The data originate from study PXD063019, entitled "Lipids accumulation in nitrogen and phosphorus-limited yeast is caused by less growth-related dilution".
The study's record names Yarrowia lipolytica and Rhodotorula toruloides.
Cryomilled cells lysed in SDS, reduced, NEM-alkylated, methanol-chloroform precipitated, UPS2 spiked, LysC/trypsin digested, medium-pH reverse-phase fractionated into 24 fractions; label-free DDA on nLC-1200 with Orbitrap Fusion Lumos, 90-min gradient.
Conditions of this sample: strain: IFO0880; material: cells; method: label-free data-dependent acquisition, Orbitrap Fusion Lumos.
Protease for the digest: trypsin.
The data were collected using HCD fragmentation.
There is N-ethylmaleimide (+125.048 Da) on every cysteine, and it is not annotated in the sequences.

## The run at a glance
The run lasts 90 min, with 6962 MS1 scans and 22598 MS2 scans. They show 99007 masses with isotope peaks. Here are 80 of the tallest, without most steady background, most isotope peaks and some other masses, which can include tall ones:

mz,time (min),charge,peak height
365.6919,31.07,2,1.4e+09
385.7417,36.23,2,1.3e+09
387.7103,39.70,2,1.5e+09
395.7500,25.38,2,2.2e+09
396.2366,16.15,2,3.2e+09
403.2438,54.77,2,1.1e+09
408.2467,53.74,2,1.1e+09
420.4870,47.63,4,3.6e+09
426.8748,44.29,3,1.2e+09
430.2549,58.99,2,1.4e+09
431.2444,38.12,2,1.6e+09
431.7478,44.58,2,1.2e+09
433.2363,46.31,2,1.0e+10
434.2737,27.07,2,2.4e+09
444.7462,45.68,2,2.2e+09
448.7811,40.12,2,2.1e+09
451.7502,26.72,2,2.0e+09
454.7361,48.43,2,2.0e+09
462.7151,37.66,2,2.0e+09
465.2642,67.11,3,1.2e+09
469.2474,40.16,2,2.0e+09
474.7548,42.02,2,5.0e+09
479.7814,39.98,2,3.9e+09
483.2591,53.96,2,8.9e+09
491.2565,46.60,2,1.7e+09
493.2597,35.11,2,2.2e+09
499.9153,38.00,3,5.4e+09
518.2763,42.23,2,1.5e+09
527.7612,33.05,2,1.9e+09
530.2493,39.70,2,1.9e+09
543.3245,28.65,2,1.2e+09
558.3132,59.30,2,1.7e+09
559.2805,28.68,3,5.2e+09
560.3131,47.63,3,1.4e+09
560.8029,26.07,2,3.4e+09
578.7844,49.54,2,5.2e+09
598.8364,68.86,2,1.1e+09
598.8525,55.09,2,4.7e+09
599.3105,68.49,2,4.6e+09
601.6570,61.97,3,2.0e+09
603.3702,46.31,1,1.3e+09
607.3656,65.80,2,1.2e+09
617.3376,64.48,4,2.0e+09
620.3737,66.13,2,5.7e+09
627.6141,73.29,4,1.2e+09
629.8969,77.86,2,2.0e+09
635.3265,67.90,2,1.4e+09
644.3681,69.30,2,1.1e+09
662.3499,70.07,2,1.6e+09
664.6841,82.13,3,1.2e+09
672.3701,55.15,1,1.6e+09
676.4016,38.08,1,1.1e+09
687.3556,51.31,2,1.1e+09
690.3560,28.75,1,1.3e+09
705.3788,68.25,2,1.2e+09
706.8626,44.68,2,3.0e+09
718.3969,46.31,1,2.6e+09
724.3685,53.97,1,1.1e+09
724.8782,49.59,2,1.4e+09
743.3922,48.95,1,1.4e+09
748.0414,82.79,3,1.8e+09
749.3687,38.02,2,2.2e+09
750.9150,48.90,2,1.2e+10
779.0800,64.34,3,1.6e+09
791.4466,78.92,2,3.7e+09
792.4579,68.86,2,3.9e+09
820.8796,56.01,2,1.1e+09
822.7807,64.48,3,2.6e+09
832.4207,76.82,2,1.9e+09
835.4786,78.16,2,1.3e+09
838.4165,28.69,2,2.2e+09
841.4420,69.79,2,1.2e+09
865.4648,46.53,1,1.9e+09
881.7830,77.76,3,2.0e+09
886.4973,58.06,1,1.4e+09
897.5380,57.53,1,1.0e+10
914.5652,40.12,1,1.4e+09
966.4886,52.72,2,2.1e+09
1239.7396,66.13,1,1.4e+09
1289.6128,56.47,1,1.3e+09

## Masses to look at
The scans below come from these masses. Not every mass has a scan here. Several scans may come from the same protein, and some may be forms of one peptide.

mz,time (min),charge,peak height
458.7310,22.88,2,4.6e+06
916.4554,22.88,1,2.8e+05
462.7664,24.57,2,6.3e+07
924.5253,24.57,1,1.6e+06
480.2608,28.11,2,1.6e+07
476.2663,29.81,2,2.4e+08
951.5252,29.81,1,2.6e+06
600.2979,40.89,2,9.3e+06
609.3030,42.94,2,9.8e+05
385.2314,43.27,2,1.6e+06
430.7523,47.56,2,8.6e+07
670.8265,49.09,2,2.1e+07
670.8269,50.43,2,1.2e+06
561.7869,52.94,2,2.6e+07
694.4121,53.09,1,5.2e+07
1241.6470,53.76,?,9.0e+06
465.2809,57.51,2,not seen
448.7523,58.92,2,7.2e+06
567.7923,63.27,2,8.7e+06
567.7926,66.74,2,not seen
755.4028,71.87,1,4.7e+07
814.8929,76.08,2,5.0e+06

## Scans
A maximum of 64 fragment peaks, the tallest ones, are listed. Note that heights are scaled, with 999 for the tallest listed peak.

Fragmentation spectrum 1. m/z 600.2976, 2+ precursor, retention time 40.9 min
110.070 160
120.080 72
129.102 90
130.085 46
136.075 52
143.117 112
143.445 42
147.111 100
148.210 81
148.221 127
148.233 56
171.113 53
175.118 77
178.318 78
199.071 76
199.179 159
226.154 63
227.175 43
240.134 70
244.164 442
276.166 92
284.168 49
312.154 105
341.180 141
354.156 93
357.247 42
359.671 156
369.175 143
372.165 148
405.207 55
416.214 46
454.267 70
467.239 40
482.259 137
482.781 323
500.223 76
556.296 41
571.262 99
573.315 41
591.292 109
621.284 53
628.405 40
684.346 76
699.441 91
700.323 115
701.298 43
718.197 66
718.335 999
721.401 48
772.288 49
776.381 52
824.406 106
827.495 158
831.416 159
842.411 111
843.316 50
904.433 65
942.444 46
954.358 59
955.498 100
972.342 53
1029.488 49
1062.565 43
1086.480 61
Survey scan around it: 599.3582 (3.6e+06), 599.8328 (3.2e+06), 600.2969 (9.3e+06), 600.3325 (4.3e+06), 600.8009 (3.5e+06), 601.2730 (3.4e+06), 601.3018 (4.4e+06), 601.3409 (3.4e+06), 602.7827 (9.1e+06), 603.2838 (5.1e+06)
First choice: GLSE(-18.01)LPTDETR - likely, 75%; or GLS(-18.01)ELPTDETR - unlikely, 15%
Localization is not certain.
Source protein: Phosphotransferase (FGENESH: predicted gene_12.176, A0A0K3CNU2)
Fragment assignments, assuming the first: {"a2": 143.117, "b2": 171.113, "y1": 175.118, "b3-H2O": 240.134, "y2": 276.166, "internal-LSE(-18.01)": 312.154, "a4": 341.180, "y6²⁺": 359.671, "b4": 369.175, "y3": 405.207, "y7²⁺": 416.214, "a5": 454.267, "b5": 482.259, "precursor-H2O²⁺": 591.292, "y5": 621.284, "y6-H2O": 700.323, "y6": 718.335, "y7": 831.416, "y8": 942.444, "y9": 1029.488}

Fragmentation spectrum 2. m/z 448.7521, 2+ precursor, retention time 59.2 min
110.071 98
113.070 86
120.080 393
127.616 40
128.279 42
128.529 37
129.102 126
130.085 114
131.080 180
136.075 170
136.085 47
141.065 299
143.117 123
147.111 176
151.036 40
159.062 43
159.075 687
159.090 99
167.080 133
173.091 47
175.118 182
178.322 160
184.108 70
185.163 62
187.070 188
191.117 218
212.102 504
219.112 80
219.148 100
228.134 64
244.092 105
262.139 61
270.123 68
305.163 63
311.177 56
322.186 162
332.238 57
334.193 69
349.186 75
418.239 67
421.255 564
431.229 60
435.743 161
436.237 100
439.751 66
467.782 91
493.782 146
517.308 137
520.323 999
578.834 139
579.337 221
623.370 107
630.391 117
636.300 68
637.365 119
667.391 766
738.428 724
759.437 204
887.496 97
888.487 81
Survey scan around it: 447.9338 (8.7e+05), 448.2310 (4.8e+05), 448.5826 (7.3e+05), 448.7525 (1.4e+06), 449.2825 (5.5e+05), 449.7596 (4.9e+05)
First choice: GTAFVVFR - confident, 99%
Source protein: Pentatricopeptide repeat protein (Rt10032_c05g2466, A0A511KDH9)
Fragment assignments: {"imm. F": 120.080, "a2": 131.080, "b2-H2O": 141.065, "b2": 159.075, "internal-TA": 173.091, "y1": 175.118, "internal-AF-CO": 191.117, "b3-H2O": 212.102, "internal-AF": 219.112, "y2-NH3": 305.163, "y2": 322.186, "y3": 421.255, "precursor-H2O²⁺": 439.751, "y4": 520.323, "y5": 667.391, "y6": 738.428}

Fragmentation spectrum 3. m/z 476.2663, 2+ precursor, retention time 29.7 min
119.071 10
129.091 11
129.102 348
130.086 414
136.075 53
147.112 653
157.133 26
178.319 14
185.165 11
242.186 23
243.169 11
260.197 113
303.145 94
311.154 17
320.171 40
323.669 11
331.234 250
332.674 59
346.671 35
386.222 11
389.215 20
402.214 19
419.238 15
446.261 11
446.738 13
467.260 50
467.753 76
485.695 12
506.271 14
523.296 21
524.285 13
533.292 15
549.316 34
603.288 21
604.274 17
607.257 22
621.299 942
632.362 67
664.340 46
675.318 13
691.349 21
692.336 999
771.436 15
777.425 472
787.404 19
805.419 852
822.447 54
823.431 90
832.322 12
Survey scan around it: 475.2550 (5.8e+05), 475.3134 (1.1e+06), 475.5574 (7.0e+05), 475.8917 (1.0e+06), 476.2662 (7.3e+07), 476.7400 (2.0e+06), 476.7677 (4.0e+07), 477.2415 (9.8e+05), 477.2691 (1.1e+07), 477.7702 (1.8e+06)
First choice: YRVSDALK - confident, 99%
Source protein: Phosphotransferase (FGENESH: predicted gene_12.176, A0A0K3CNU2)
Fragment assignments: {"y1-H2O": 129.102, "y1-NH3": 130.086, "imm. Y": 136.075, "y1": 147.112, "y2-H2O": 242.186, "y2-NH3": 243.169, "y2": 260.197, "b2-NH3": 303.145, "b5²⁺": 311.154, "b2": 320.171, "y3": 331.234, "b6²⁺": 346.671, "y7-NH3²⁺": 386.222, "b3-NH3": 402.214, "b3": 419.238, "y4": 446.261, "precursor-H2O²⁺": 467.260, "precursor-NH3²⁺": 467.753, "b4": 506.271, "y5": 533.292, "b5-H2O": 603.288, "b5-NH3": 604.274, "b5": 621.299, "y6": 632.362, "a6": 664.340, "b6": 692.336, "y7-NH3": 771.436, "a7": 777.425, "b7-H2O": 787.404, "b7": 805.419}

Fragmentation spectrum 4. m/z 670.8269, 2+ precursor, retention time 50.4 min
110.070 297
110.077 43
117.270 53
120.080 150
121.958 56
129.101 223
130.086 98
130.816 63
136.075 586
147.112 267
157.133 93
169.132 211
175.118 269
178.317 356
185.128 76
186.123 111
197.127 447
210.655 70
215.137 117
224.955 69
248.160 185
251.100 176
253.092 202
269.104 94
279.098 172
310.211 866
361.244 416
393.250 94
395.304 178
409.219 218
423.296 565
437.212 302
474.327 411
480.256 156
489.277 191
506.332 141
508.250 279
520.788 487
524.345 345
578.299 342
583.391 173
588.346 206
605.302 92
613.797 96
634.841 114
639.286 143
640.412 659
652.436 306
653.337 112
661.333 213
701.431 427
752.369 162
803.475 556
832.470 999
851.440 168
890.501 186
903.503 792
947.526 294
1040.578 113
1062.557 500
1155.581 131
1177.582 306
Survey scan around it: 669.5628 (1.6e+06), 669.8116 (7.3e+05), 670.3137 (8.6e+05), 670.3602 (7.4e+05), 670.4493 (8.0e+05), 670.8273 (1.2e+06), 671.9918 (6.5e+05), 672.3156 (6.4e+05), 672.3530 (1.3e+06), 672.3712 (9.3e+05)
First choice: YDDGSYGPVLVR - confident, 99%
Source protein: Peroxidase (FGENESH: predicted gene_3.362, A0A0K3CBX9)
Fragment assignments: {"imm. Y": 136.075, "y1": 175.118, "a2": 251.100, "b2": 279.098, "internal-PVL": 310.211, "y5": 583.391, "y6": 640.412, "y7": 803.475, "y8": 890.501, "y9": 947.526, "y10": 1062.557, "y11": 1177.582}

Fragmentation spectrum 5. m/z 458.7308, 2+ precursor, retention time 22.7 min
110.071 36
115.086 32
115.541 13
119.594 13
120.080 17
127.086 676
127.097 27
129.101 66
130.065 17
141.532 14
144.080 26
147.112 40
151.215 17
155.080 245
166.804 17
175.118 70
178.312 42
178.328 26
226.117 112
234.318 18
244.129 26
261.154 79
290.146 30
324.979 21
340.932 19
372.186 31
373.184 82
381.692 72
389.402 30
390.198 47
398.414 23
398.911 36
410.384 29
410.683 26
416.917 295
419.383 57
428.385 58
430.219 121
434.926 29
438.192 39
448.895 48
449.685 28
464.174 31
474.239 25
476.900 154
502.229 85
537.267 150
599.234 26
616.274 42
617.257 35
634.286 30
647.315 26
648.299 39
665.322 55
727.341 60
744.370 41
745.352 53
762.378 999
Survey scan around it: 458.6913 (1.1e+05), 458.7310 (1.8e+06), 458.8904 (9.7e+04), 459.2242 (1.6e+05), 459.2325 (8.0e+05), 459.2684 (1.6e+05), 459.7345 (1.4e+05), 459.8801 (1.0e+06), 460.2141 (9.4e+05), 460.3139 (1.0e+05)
First choice: GPPQFENK - confident, 99%
Source protein: Peroxidase (FGENESH: predicted gene_3.362, A0A0K3CBX9)
Fragment assignments: {"imm. F": 120.080, "a2": 127.086, "y1-H2O": 129.101, "y1": 147.112, "b2": 155.080, "internal-PQ": 226.117, "y2-NH3": 244.129, "y2": 261.154, "y3-H2O": 372.186, "y6-NH3²⁺": 373.184, "y6²⁺": 381.692, "y3": 390.198, "y7²⁺": 430.219, "internal-PQFE": 502.229, "y4": 537.267, "internal-PQFEN": 616.274, "y5-H2O": 647.315, "y5-NH3": 648.299, "y5": 665.322, "y6-H2O": 744.370, "y6-NH3": 745.352, "y6": 762.378}

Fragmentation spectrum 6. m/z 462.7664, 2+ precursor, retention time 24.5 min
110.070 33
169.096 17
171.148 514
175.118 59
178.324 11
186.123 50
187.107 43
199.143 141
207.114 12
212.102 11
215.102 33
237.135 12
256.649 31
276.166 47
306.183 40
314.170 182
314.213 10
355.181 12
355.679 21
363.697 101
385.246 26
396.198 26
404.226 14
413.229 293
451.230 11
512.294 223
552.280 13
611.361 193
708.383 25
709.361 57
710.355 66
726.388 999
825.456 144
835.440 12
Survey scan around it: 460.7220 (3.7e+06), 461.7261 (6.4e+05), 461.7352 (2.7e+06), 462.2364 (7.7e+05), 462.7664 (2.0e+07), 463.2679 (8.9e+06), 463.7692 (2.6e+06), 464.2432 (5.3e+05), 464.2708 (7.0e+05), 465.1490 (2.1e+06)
First choice: VVDVVHTR - confident, 99%
Source protein: Pentatricopeptide repeat protein (Rt10032_c05g2466, A0A511KDH9)
Fragment assignments: {"imm. H": 110.070, "a2": 171.148, "y1": 175.118, "internal-VD-CO": 187.107, "b2": 199.143, "internal-VD": 215.102, "internal-VH": 237.135, "y4²⁺": 256.649, "y2": 276.166, "y5²⁺": 306.183, "b3": 314.170, "y6-NH3²⁺": 355.181, "y6²⁺": 363.697, "y3-NH3": 396.198, "y7-H2O²⁺": 404.226, "y3": 413.229, "internal-DVVH": 451.230, "y4": 512.294, "y5": 611.361, "y6-H2O": 708.383, "y6-NH3": 709.361, "y6": 726.388, "y7": 825.456}

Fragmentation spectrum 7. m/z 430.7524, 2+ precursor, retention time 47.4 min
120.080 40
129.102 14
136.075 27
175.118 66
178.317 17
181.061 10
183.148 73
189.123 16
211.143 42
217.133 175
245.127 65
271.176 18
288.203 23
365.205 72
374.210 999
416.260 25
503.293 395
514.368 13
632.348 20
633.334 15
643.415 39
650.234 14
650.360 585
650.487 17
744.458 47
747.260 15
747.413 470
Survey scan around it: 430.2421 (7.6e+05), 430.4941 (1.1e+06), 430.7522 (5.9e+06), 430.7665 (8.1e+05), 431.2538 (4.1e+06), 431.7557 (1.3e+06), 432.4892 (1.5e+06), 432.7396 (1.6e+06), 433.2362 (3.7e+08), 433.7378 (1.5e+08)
First choice: IPFSQLR - confident, 98%
Source protein: Glutathione synthetase (AAT19DRAFT_9929, A0A2T0A1D6)
Fragment assignments: {"imm. F": 120.080, "y1": 175.118, "a2": 183.148, "b2": 211.143, "internal-PF-CO": 217.133, "internal-PF": 245.127, "y2-NH3": 271.176, "y2": 288.203, "y6-H2O²⁺": 365.205, "y6²⁺": 374.210, "y3": 416.260, "y4": 503.293, "y5-H2O": 632.348, "y5-NH3": 633.334, "y5": 650.360, "y6": 747.413}

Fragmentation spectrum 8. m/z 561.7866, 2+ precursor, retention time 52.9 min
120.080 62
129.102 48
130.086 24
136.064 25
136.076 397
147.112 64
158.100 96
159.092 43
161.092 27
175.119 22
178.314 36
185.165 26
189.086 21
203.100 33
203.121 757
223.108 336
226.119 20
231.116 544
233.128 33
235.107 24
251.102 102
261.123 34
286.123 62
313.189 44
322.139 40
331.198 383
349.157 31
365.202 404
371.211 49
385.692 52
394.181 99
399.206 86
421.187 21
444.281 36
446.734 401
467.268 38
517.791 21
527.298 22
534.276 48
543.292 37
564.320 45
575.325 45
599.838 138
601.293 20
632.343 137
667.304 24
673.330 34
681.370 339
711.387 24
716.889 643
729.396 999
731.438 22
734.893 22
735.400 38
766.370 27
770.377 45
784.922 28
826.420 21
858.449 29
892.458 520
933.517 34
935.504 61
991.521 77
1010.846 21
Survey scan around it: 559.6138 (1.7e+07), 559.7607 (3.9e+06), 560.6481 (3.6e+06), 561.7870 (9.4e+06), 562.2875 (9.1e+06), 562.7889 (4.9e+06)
First choice: MVYPGMIPSK - confident, 99%
Source protein: Casein kinase II subunit beta (RHTO0S_03e09120g, A0A061ALH8)
Fragment assignments: {"y1-H2O": 129.102, "y1-NH3": 130.086, "imm. Y": 136.076, "y1": 147.112, "a2": 203.121, "b2": 231.116, "internal-YP-CO": 233.128, "internal-YP": 261.123, "internal-PGM": 286.123, "y3-H2O": 313.189, "y3": 331.198, "y7²⁺": 365.202, "b3": 394.181, "internal-PGMI": 399.206, "y4": 444.281, "y8²⁺": 446.734, "y5": 575.325, "y6": 632.343, "y7-H2O": 711.387, "y7": 729.396, "y8": 892.458, "y9": 991.521}

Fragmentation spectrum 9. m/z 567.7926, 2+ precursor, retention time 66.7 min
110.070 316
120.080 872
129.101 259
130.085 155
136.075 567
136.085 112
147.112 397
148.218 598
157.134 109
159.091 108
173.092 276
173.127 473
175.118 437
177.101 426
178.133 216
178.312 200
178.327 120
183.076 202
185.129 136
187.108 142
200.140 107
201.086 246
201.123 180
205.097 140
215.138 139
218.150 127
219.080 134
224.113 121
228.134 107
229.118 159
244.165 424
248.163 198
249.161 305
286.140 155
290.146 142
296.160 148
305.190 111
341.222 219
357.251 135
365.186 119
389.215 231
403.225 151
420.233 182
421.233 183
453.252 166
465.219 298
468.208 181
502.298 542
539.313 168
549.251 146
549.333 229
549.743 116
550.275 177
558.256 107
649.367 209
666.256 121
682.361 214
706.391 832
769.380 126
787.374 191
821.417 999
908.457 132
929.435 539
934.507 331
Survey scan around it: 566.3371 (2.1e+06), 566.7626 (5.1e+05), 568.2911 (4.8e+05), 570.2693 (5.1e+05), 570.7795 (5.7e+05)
First choice: EALDGFLVDR - confident, 99%
Source protein: Pentatricopeptide repeat protein (Rt10032_c05g2466, A0A511KDH9)
Fragment assignments: {"imm. F": 120.080, "a2": 173.092, "y1": 175.118, "b2-H2O": 183.076, "b2": 201.086, "internal-LDG": 286.140, "y2": 290.146, "b3-H2O": 296.160, "y3": 389.215, "b5-H2O": 468.208, "y4": 502.298, "y5": 649.367, "y6": 706.391, "y7": 821.417, "y8": 934.507}

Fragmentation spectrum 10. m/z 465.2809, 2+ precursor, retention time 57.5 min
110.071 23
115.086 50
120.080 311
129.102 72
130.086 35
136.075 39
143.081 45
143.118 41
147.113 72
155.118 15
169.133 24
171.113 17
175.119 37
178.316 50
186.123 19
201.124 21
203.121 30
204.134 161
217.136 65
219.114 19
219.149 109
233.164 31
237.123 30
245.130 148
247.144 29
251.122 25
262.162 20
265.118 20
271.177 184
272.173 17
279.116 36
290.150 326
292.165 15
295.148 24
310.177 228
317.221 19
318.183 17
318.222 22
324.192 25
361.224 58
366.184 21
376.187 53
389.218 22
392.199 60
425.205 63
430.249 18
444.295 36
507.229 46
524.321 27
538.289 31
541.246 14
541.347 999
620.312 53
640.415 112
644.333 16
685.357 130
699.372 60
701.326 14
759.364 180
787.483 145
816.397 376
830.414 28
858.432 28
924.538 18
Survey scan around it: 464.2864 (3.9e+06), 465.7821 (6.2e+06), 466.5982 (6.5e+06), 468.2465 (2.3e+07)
First choice: AAFVPGLVR - confident, 99%
Source protein: BY PROTMAP: gi|647400045|emb|CDR45150.1| RHTO0S10e05556g1_1 [Rhodosporidium toruloides] (FGENESH: predicted gene_6.174, A0A0K3CJP9)
Fragment assignments: {"a2": 115.086, "imm. F": 120.080, "b2": 143.081, "internal-GL-CO": 143.118, "internal-GL": 171.113, "y1": 175.119, "internal-AF": 219.114, "internal-FV-CO": 219.149, "internal-FV": 247.144, "y5²⁺": 271.177, "b3": 290.150, "internal-AFV": 318.183, "a4": 361.224, "b4": 389.218, "y4": 444.295, "y5-NH3": 524.321, "y5": 541.347, "y6": 640.415, "y7": 787.483}

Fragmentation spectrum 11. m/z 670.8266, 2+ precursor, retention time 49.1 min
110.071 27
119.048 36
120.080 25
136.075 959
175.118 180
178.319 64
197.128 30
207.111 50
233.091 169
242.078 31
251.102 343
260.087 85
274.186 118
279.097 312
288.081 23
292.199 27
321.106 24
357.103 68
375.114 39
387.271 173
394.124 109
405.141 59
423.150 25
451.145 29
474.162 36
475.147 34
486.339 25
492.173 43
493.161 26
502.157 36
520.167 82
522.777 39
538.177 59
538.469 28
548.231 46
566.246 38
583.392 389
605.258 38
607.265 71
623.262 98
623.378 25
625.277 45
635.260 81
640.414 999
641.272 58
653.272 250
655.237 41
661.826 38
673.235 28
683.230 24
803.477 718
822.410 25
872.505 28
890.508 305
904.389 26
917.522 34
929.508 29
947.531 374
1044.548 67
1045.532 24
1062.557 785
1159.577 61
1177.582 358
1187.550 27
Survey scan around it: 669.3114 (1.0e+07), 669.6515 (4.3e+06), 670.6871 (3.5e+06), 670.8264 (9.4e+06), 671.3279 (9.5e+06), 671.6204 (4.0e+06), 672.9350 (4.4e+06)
Same precursor as scan 4. Recurring here: that scan's y1, y5, y6, y7, y8, y9, y10 and y11.
First choice: YDDGSYGPVLVR - confident, 99%
Source protein: Peroxidase (FGENESH: predicted gene_3.362, A0A0K3CBX9)
Fragment assignments: {"imm. Y": 136.075, "y1": 175.118, "internal-PV": 197.128, "internal-DGS-H2O": 242.078, "a2": 251.102, "internal-DGS": 260.087, "y2": 274.186, "b2": 279.097, "internal-DDG": 288.081, "internal-DDGS": 375.114, "y3": 387.271, "b3": 394.124, "a4": 423.150, "b4": 451.145, "y4": 486.339, "b5-H2O": 520.167, "y10-H2O²⁺": 522.777, "b5": 538.177, "y5": 583.392, "y6": 640.414, "precursor-H2O²⁺": 661.826, "b6-H2O": 683.230, "y7": 803.477, "y8-H2O": 872.505, "y8": 890.508, "y9": 947.531, "y10-H2O": 1044.548, "y10-NH3": 1045.532, "y10": 1062.557, "y11-H2O": 1159.577, "y11": 1177.582}

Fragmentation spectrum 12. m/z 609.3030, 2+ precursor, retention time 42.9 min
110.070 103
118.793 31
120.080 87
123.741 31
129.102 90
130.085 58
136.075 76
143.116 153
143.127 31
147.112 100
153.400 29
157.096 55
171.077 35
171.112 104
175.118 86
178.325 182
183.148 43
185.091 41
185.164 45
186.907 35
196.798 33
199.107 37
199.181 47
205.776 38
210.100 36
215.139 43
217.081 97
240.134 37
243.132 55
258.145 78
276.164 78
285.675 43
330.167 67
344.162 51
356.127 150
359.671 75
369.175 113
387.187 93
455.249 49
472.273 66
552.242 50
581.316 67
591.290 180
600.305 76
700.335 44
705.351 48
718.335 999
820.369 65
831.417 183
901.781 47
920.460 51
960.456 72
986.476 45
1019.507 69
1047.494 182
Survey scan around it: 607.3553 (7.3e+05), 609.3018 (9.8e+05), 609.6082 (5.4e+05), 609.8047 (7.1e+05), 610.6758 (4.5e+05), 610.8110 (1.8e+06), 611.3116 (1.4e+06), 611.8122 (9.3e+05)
First choice: GLSELPTDETR - confident, 99%
Source protein: Phosphotransferase (FGENESH: predicted gene_12.176, A0A0K3CNU2)
Fragment assignments: {"a2": 143.116, "b2": 171.112, "y1": 175.118, "internal-PT": 199.107, "internal-EL-CO": 215.139, "internal-SE": 217.081, "b3-H2O": 240.134, "internal-EL": 243.132, "b3": 258.145, "y2": 276.164, "internal-LSE": 330.167, "y6²⁺": 359.671, "b4-H2O": 369.175, "b4": 387.187, "precursor-H2O²⁺": 600.305, "y6": 718.335, "y7": 831.417, "y8": 960.456, "y9": 1047.494}

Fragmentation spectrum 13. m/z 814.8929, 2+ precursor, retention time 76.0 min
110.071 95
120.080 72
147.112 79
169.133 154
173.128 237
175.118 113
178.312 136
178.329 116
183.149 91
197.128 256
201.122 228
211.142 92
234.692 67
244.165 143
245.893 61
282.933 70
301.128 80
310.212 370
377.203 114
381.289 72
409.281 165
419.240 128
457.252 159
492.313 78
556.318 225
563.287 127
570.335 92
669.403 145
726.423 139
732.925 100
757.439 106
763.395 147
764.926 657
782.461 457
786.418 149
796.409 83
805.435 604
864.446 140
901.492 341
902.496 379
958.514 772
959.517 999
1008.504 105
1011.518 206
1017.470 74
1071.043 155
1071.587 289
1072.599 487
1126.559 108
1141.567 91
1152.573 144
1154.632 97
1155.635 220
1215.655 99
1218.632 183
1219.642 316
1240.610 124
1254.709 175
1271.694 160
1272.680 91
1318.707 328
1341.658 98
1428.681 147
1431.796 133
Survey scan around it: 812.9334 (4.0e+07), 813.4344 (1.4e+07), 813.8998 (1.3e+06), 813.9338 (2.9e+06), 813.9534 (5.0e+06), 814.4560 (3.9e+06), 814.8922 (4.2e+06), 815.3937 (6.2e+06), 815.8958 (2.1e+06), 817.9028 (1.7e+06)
First choice: SLSTNDFTSLWTEK - probable, 90%
Source protein: BY PROTMAP: gi|647400045|emb|CDR45150.1| RHTO0S10e05556g1_1 [Rhodosporidium toruloides] (FGENESH: predicted gene_6.174, A0A0K3CJP9)
Fragment assignments: {"imm. F": 120.080, "y1": 147.112, "a2": 173.128, "b2": 201.122, "y3": 377.203, "y4": 563.287, "y6": 763.395, "y7": 864.446, "y8": 1011.518, "y9": 1126.559, "y11": 1341.658, "y12": 1428.681}

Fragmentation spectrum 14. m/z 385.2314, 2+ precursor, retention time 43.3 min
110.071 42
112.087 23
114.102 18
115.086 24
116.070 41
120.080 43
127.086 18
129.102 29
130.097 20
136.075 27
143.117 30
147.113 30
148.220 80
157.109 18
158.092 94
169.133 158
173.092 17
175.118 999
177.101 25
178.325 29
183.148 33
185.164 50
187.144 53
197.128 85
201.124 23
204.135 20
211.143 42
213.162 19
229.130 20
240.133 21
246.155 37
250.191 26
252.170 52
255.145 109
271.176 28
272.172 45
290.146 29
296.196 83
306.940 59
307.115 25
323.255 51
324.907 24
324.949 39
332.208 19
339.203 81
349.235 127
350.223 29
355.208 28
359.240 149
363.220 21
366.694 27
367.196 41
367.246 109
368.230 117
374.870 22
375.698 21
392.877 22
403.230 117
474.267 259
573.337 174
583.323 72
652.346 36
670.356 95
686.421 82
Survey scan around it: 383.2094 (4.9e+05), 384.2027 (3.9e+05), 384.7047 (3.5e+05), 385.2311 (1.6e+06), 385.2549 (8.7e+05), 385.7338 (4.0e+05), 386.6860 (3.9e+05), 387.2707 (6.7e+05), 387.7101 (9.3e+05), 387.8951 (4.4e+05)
First choice: no confident match

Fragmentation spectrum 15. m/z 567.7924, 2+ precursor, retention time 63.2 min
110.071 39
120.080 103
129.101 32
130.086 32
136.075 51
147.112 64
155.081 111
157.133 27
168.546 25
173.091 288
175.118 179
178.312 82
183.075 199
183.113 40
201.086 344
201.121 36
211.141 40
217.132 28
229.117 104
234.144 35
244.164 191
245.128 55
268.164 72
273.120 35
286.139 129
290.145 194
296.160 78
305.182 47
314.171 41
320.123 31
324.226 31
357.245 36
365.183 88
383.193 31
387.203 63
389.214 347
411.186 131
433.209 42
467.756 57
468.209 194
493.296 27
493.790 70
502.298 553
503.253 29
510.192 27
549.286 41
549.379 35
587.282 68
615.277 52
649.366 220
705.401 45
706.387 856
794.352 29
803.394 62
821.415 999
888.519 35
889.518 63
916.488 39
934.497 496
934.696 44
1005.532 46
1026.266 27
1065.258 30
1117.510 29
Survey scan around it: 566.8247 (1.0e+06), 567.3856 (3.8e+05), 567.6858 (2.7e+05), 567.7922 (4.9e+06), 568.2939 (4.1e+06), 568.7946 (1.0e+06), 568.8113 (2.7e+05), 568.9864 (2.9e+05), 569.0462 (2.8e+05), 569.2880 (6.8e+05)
Same precursor as scan 9, but 4 min earlier. The peaks in common include that scan's y1, y2, y3, y4, y5, y6, y7 and y8.
First choice: EALDGFLVDR - confident, 99%
Source protein: Pentatricopeptide repeat protein (Rt10032_c05g2466, A0A511KDH9)
Fragment assignments: {"imm. F": 120.080, "a2": 173.091, "y1": 175.118, "b2-H2O": 183.075, "b2": 201.086, "internal-LD-CO": 201.121, "internal-LD": 229.117, "y2-NH3": 273.120, "internal-LDG": 286.139, "y2": 290.145, "b3-H2O": 296.160, "b3": 314.171, "internal-DGF": 320.123, "y3": 389.214, "b4-H2O": 411.186, "internal-LDGF": 433.209, "y8²⁺": 467.756, "b5-H2O": 468.209, "y4": 502.298, "b6-H2O": 615.277, "y5": 649.366, "y6": 706.387, "y7": 821.415, "y8-H2O": 916.488, "y8": 934.497, "y9": 1005.532}

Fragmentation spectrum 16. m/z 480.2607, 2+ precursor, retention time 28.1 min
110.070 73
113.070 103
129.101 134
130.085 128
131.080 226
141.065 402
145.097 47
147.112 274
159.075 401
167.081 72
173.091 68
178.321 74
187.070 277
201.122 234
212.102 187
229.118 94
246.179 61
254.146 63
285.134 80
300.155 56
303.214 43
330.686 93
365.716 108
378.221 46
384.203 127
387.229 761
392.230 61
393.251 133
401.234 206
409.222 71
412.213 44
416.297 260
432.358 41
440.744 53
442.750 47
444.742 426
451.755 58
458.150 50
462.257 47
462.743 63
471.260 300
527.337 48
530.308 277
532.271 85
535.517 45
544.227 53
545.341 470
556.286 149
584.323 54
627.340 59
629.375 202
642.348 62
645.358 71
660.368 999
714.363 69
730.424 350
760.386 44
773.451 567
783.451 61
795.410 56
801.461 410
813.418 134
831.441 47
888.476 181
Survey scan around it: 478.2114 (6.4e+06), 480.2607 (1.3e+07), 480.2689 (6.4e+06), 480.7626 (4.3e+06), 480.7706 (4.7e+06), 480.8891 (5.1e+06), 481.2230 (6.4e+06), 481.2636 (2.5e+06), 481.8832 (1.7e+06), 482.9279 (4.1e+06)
First choice: ADLDELRK - confident, 99%
Source protein: Structural maintenance of chromosomes protein (FGENESH: predicted gene_18.26, A0A0K3CPF8)
Fragment assignments: {"y1-H2O": 129.101, "y1-NH3": 130.085, "y1": 147.112, "a2": 159.075, "b2": 187.070, "internal-DL-CO": 201.122, "internal-DL": 229.118, "b3": 300.155, "y2": 303.214, "y5²⁺": 330.686, "y6-H2O²⁺": 378.221, "y6²⁺": 387.229, "y3": 416.297, "y7²⁺": 444.742, "precursor-H2O²⁺": 471.260, "b5": 544.227, "y4": 545.341, "y5": 660.368, "y6": 773.451, "y7": 888.476}
Likely co-fragmented peptide: GTATVHFVK, charge 2, m/z 480.27; its peaks: y2 246.179, y3 393.251, y4 530.308, y5 629.375, y6 730.424, y7 801.461

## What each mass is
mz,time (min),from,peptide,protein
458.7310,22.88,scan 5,GPPQFENK,Peroxidase (A0A0K3CBX9)
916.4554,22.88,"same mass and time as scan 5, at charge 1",GPPQFENK,Peroxidase (A0A0K3CBX9)
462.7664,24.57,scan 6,VVDVVHTR,Pentatricopeptide repeat protein (A0A511KDH9)
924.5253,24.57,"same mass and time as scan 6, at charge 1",VVDVVHTR,Pentatricopeptide repeat protein (A0A511KDH9)
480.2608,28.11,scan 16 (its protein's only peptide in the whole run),ADLDELRK,Structural maintenance of chromosomes protein (A0A0K3CPF8) (rests on one peptide)
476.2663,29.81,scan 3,YRVSDALK,Phosphotransferase (A0A0K3CNU2)
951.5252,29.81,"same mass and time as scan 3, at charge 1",YRVSDALK,Phosphotransferase (A0A0K3CNU2)
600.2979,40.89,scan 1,GLSE(-18.01)LPTDETR (site uncertain),Phosphotransferase (A0A0K3CNU2)
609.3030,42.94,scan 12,GLSELPTDETR,Phosphotransferase (A0A0K3CNU2)
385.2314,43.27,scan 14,no label,-
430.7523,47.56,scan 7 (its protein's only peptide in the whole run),IPFSQLR,Glutathione synthetase (A0A2T0A1D6) (rests on one peptide)
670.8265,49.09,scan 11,YDDGSYGPVLVR,Peroxidase (A0A0K3CBX9)
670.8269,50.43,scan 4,YDDGSYGPVLVR,Peroxidase (A0A0K3CBX9)
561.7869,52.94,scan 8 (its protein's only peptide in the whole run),MVYPGMIPSK,Casein kinase II subunit beta (A0A061ALH8) (rests on one peptide)
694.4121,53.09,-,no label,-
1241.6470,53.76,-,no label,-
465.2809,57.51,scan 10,AAFVPGLVR,BY PROTMAP: gi|647400045|emb|CDR45150.1| RHTO0S10e05556g1_1 [Rhodosporidium toruloides] (A0A0K3CJP9)
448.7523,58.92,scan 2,GTAFVVFR,Pentatricopeptide repeat protein (A0A511KDH9)
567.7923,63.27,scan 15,EALDGFLVDR,Pentatricopeptide repeat protein (A0A511KDH9)
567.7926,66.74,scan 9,EALDGFLVDR,Pentatricopeptide repeat protein (A0A511KDH9)
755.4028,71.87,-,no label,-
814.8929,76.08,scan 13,SLSTNDFTSLWTEK,BY PROTMAP: gi|647400045|emb|CDR45150.1| RHTO0S10e05556g1_1 [Rhodosporidium toruloides] (A0A0K3CJP9)

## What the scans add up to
- Scans 1, 3 and 12: 2 peptides of Phosphotransferase (FGENESH: predicted gene_12.176, A0A0K3CNU2). These scans cover residues 51-61 and 114-121 of its 504 residues.
- Scans 2, 6, 9 and 15: 3 peptides of Pentatricopeptide repeat protein (Rt10032_c05g2466, A0A511KDH9). These scans cover residues 39-46, 52-59 and 257-266 of its 1031 residues.
- Scans 4, 5 and 11: 2 peptides of Peroxidase (FGENESH: predicted gene_3.362, A0A0K3CBX9). These scans cover residues 104-115 and 285-292 of its 364 residues.
- Scans 10 and 13: 2 peptides of BY PROTMAP: gi|647400045|emb|CDR45150.1| RHTO0S10e05556g1_1 [Rhodosporidium toruloides] (FGENESH: predicted gene_6.174, A0A0K3CJP9). These scans cover residues 1089-1097 and 1795-1808 of its 2133 residues.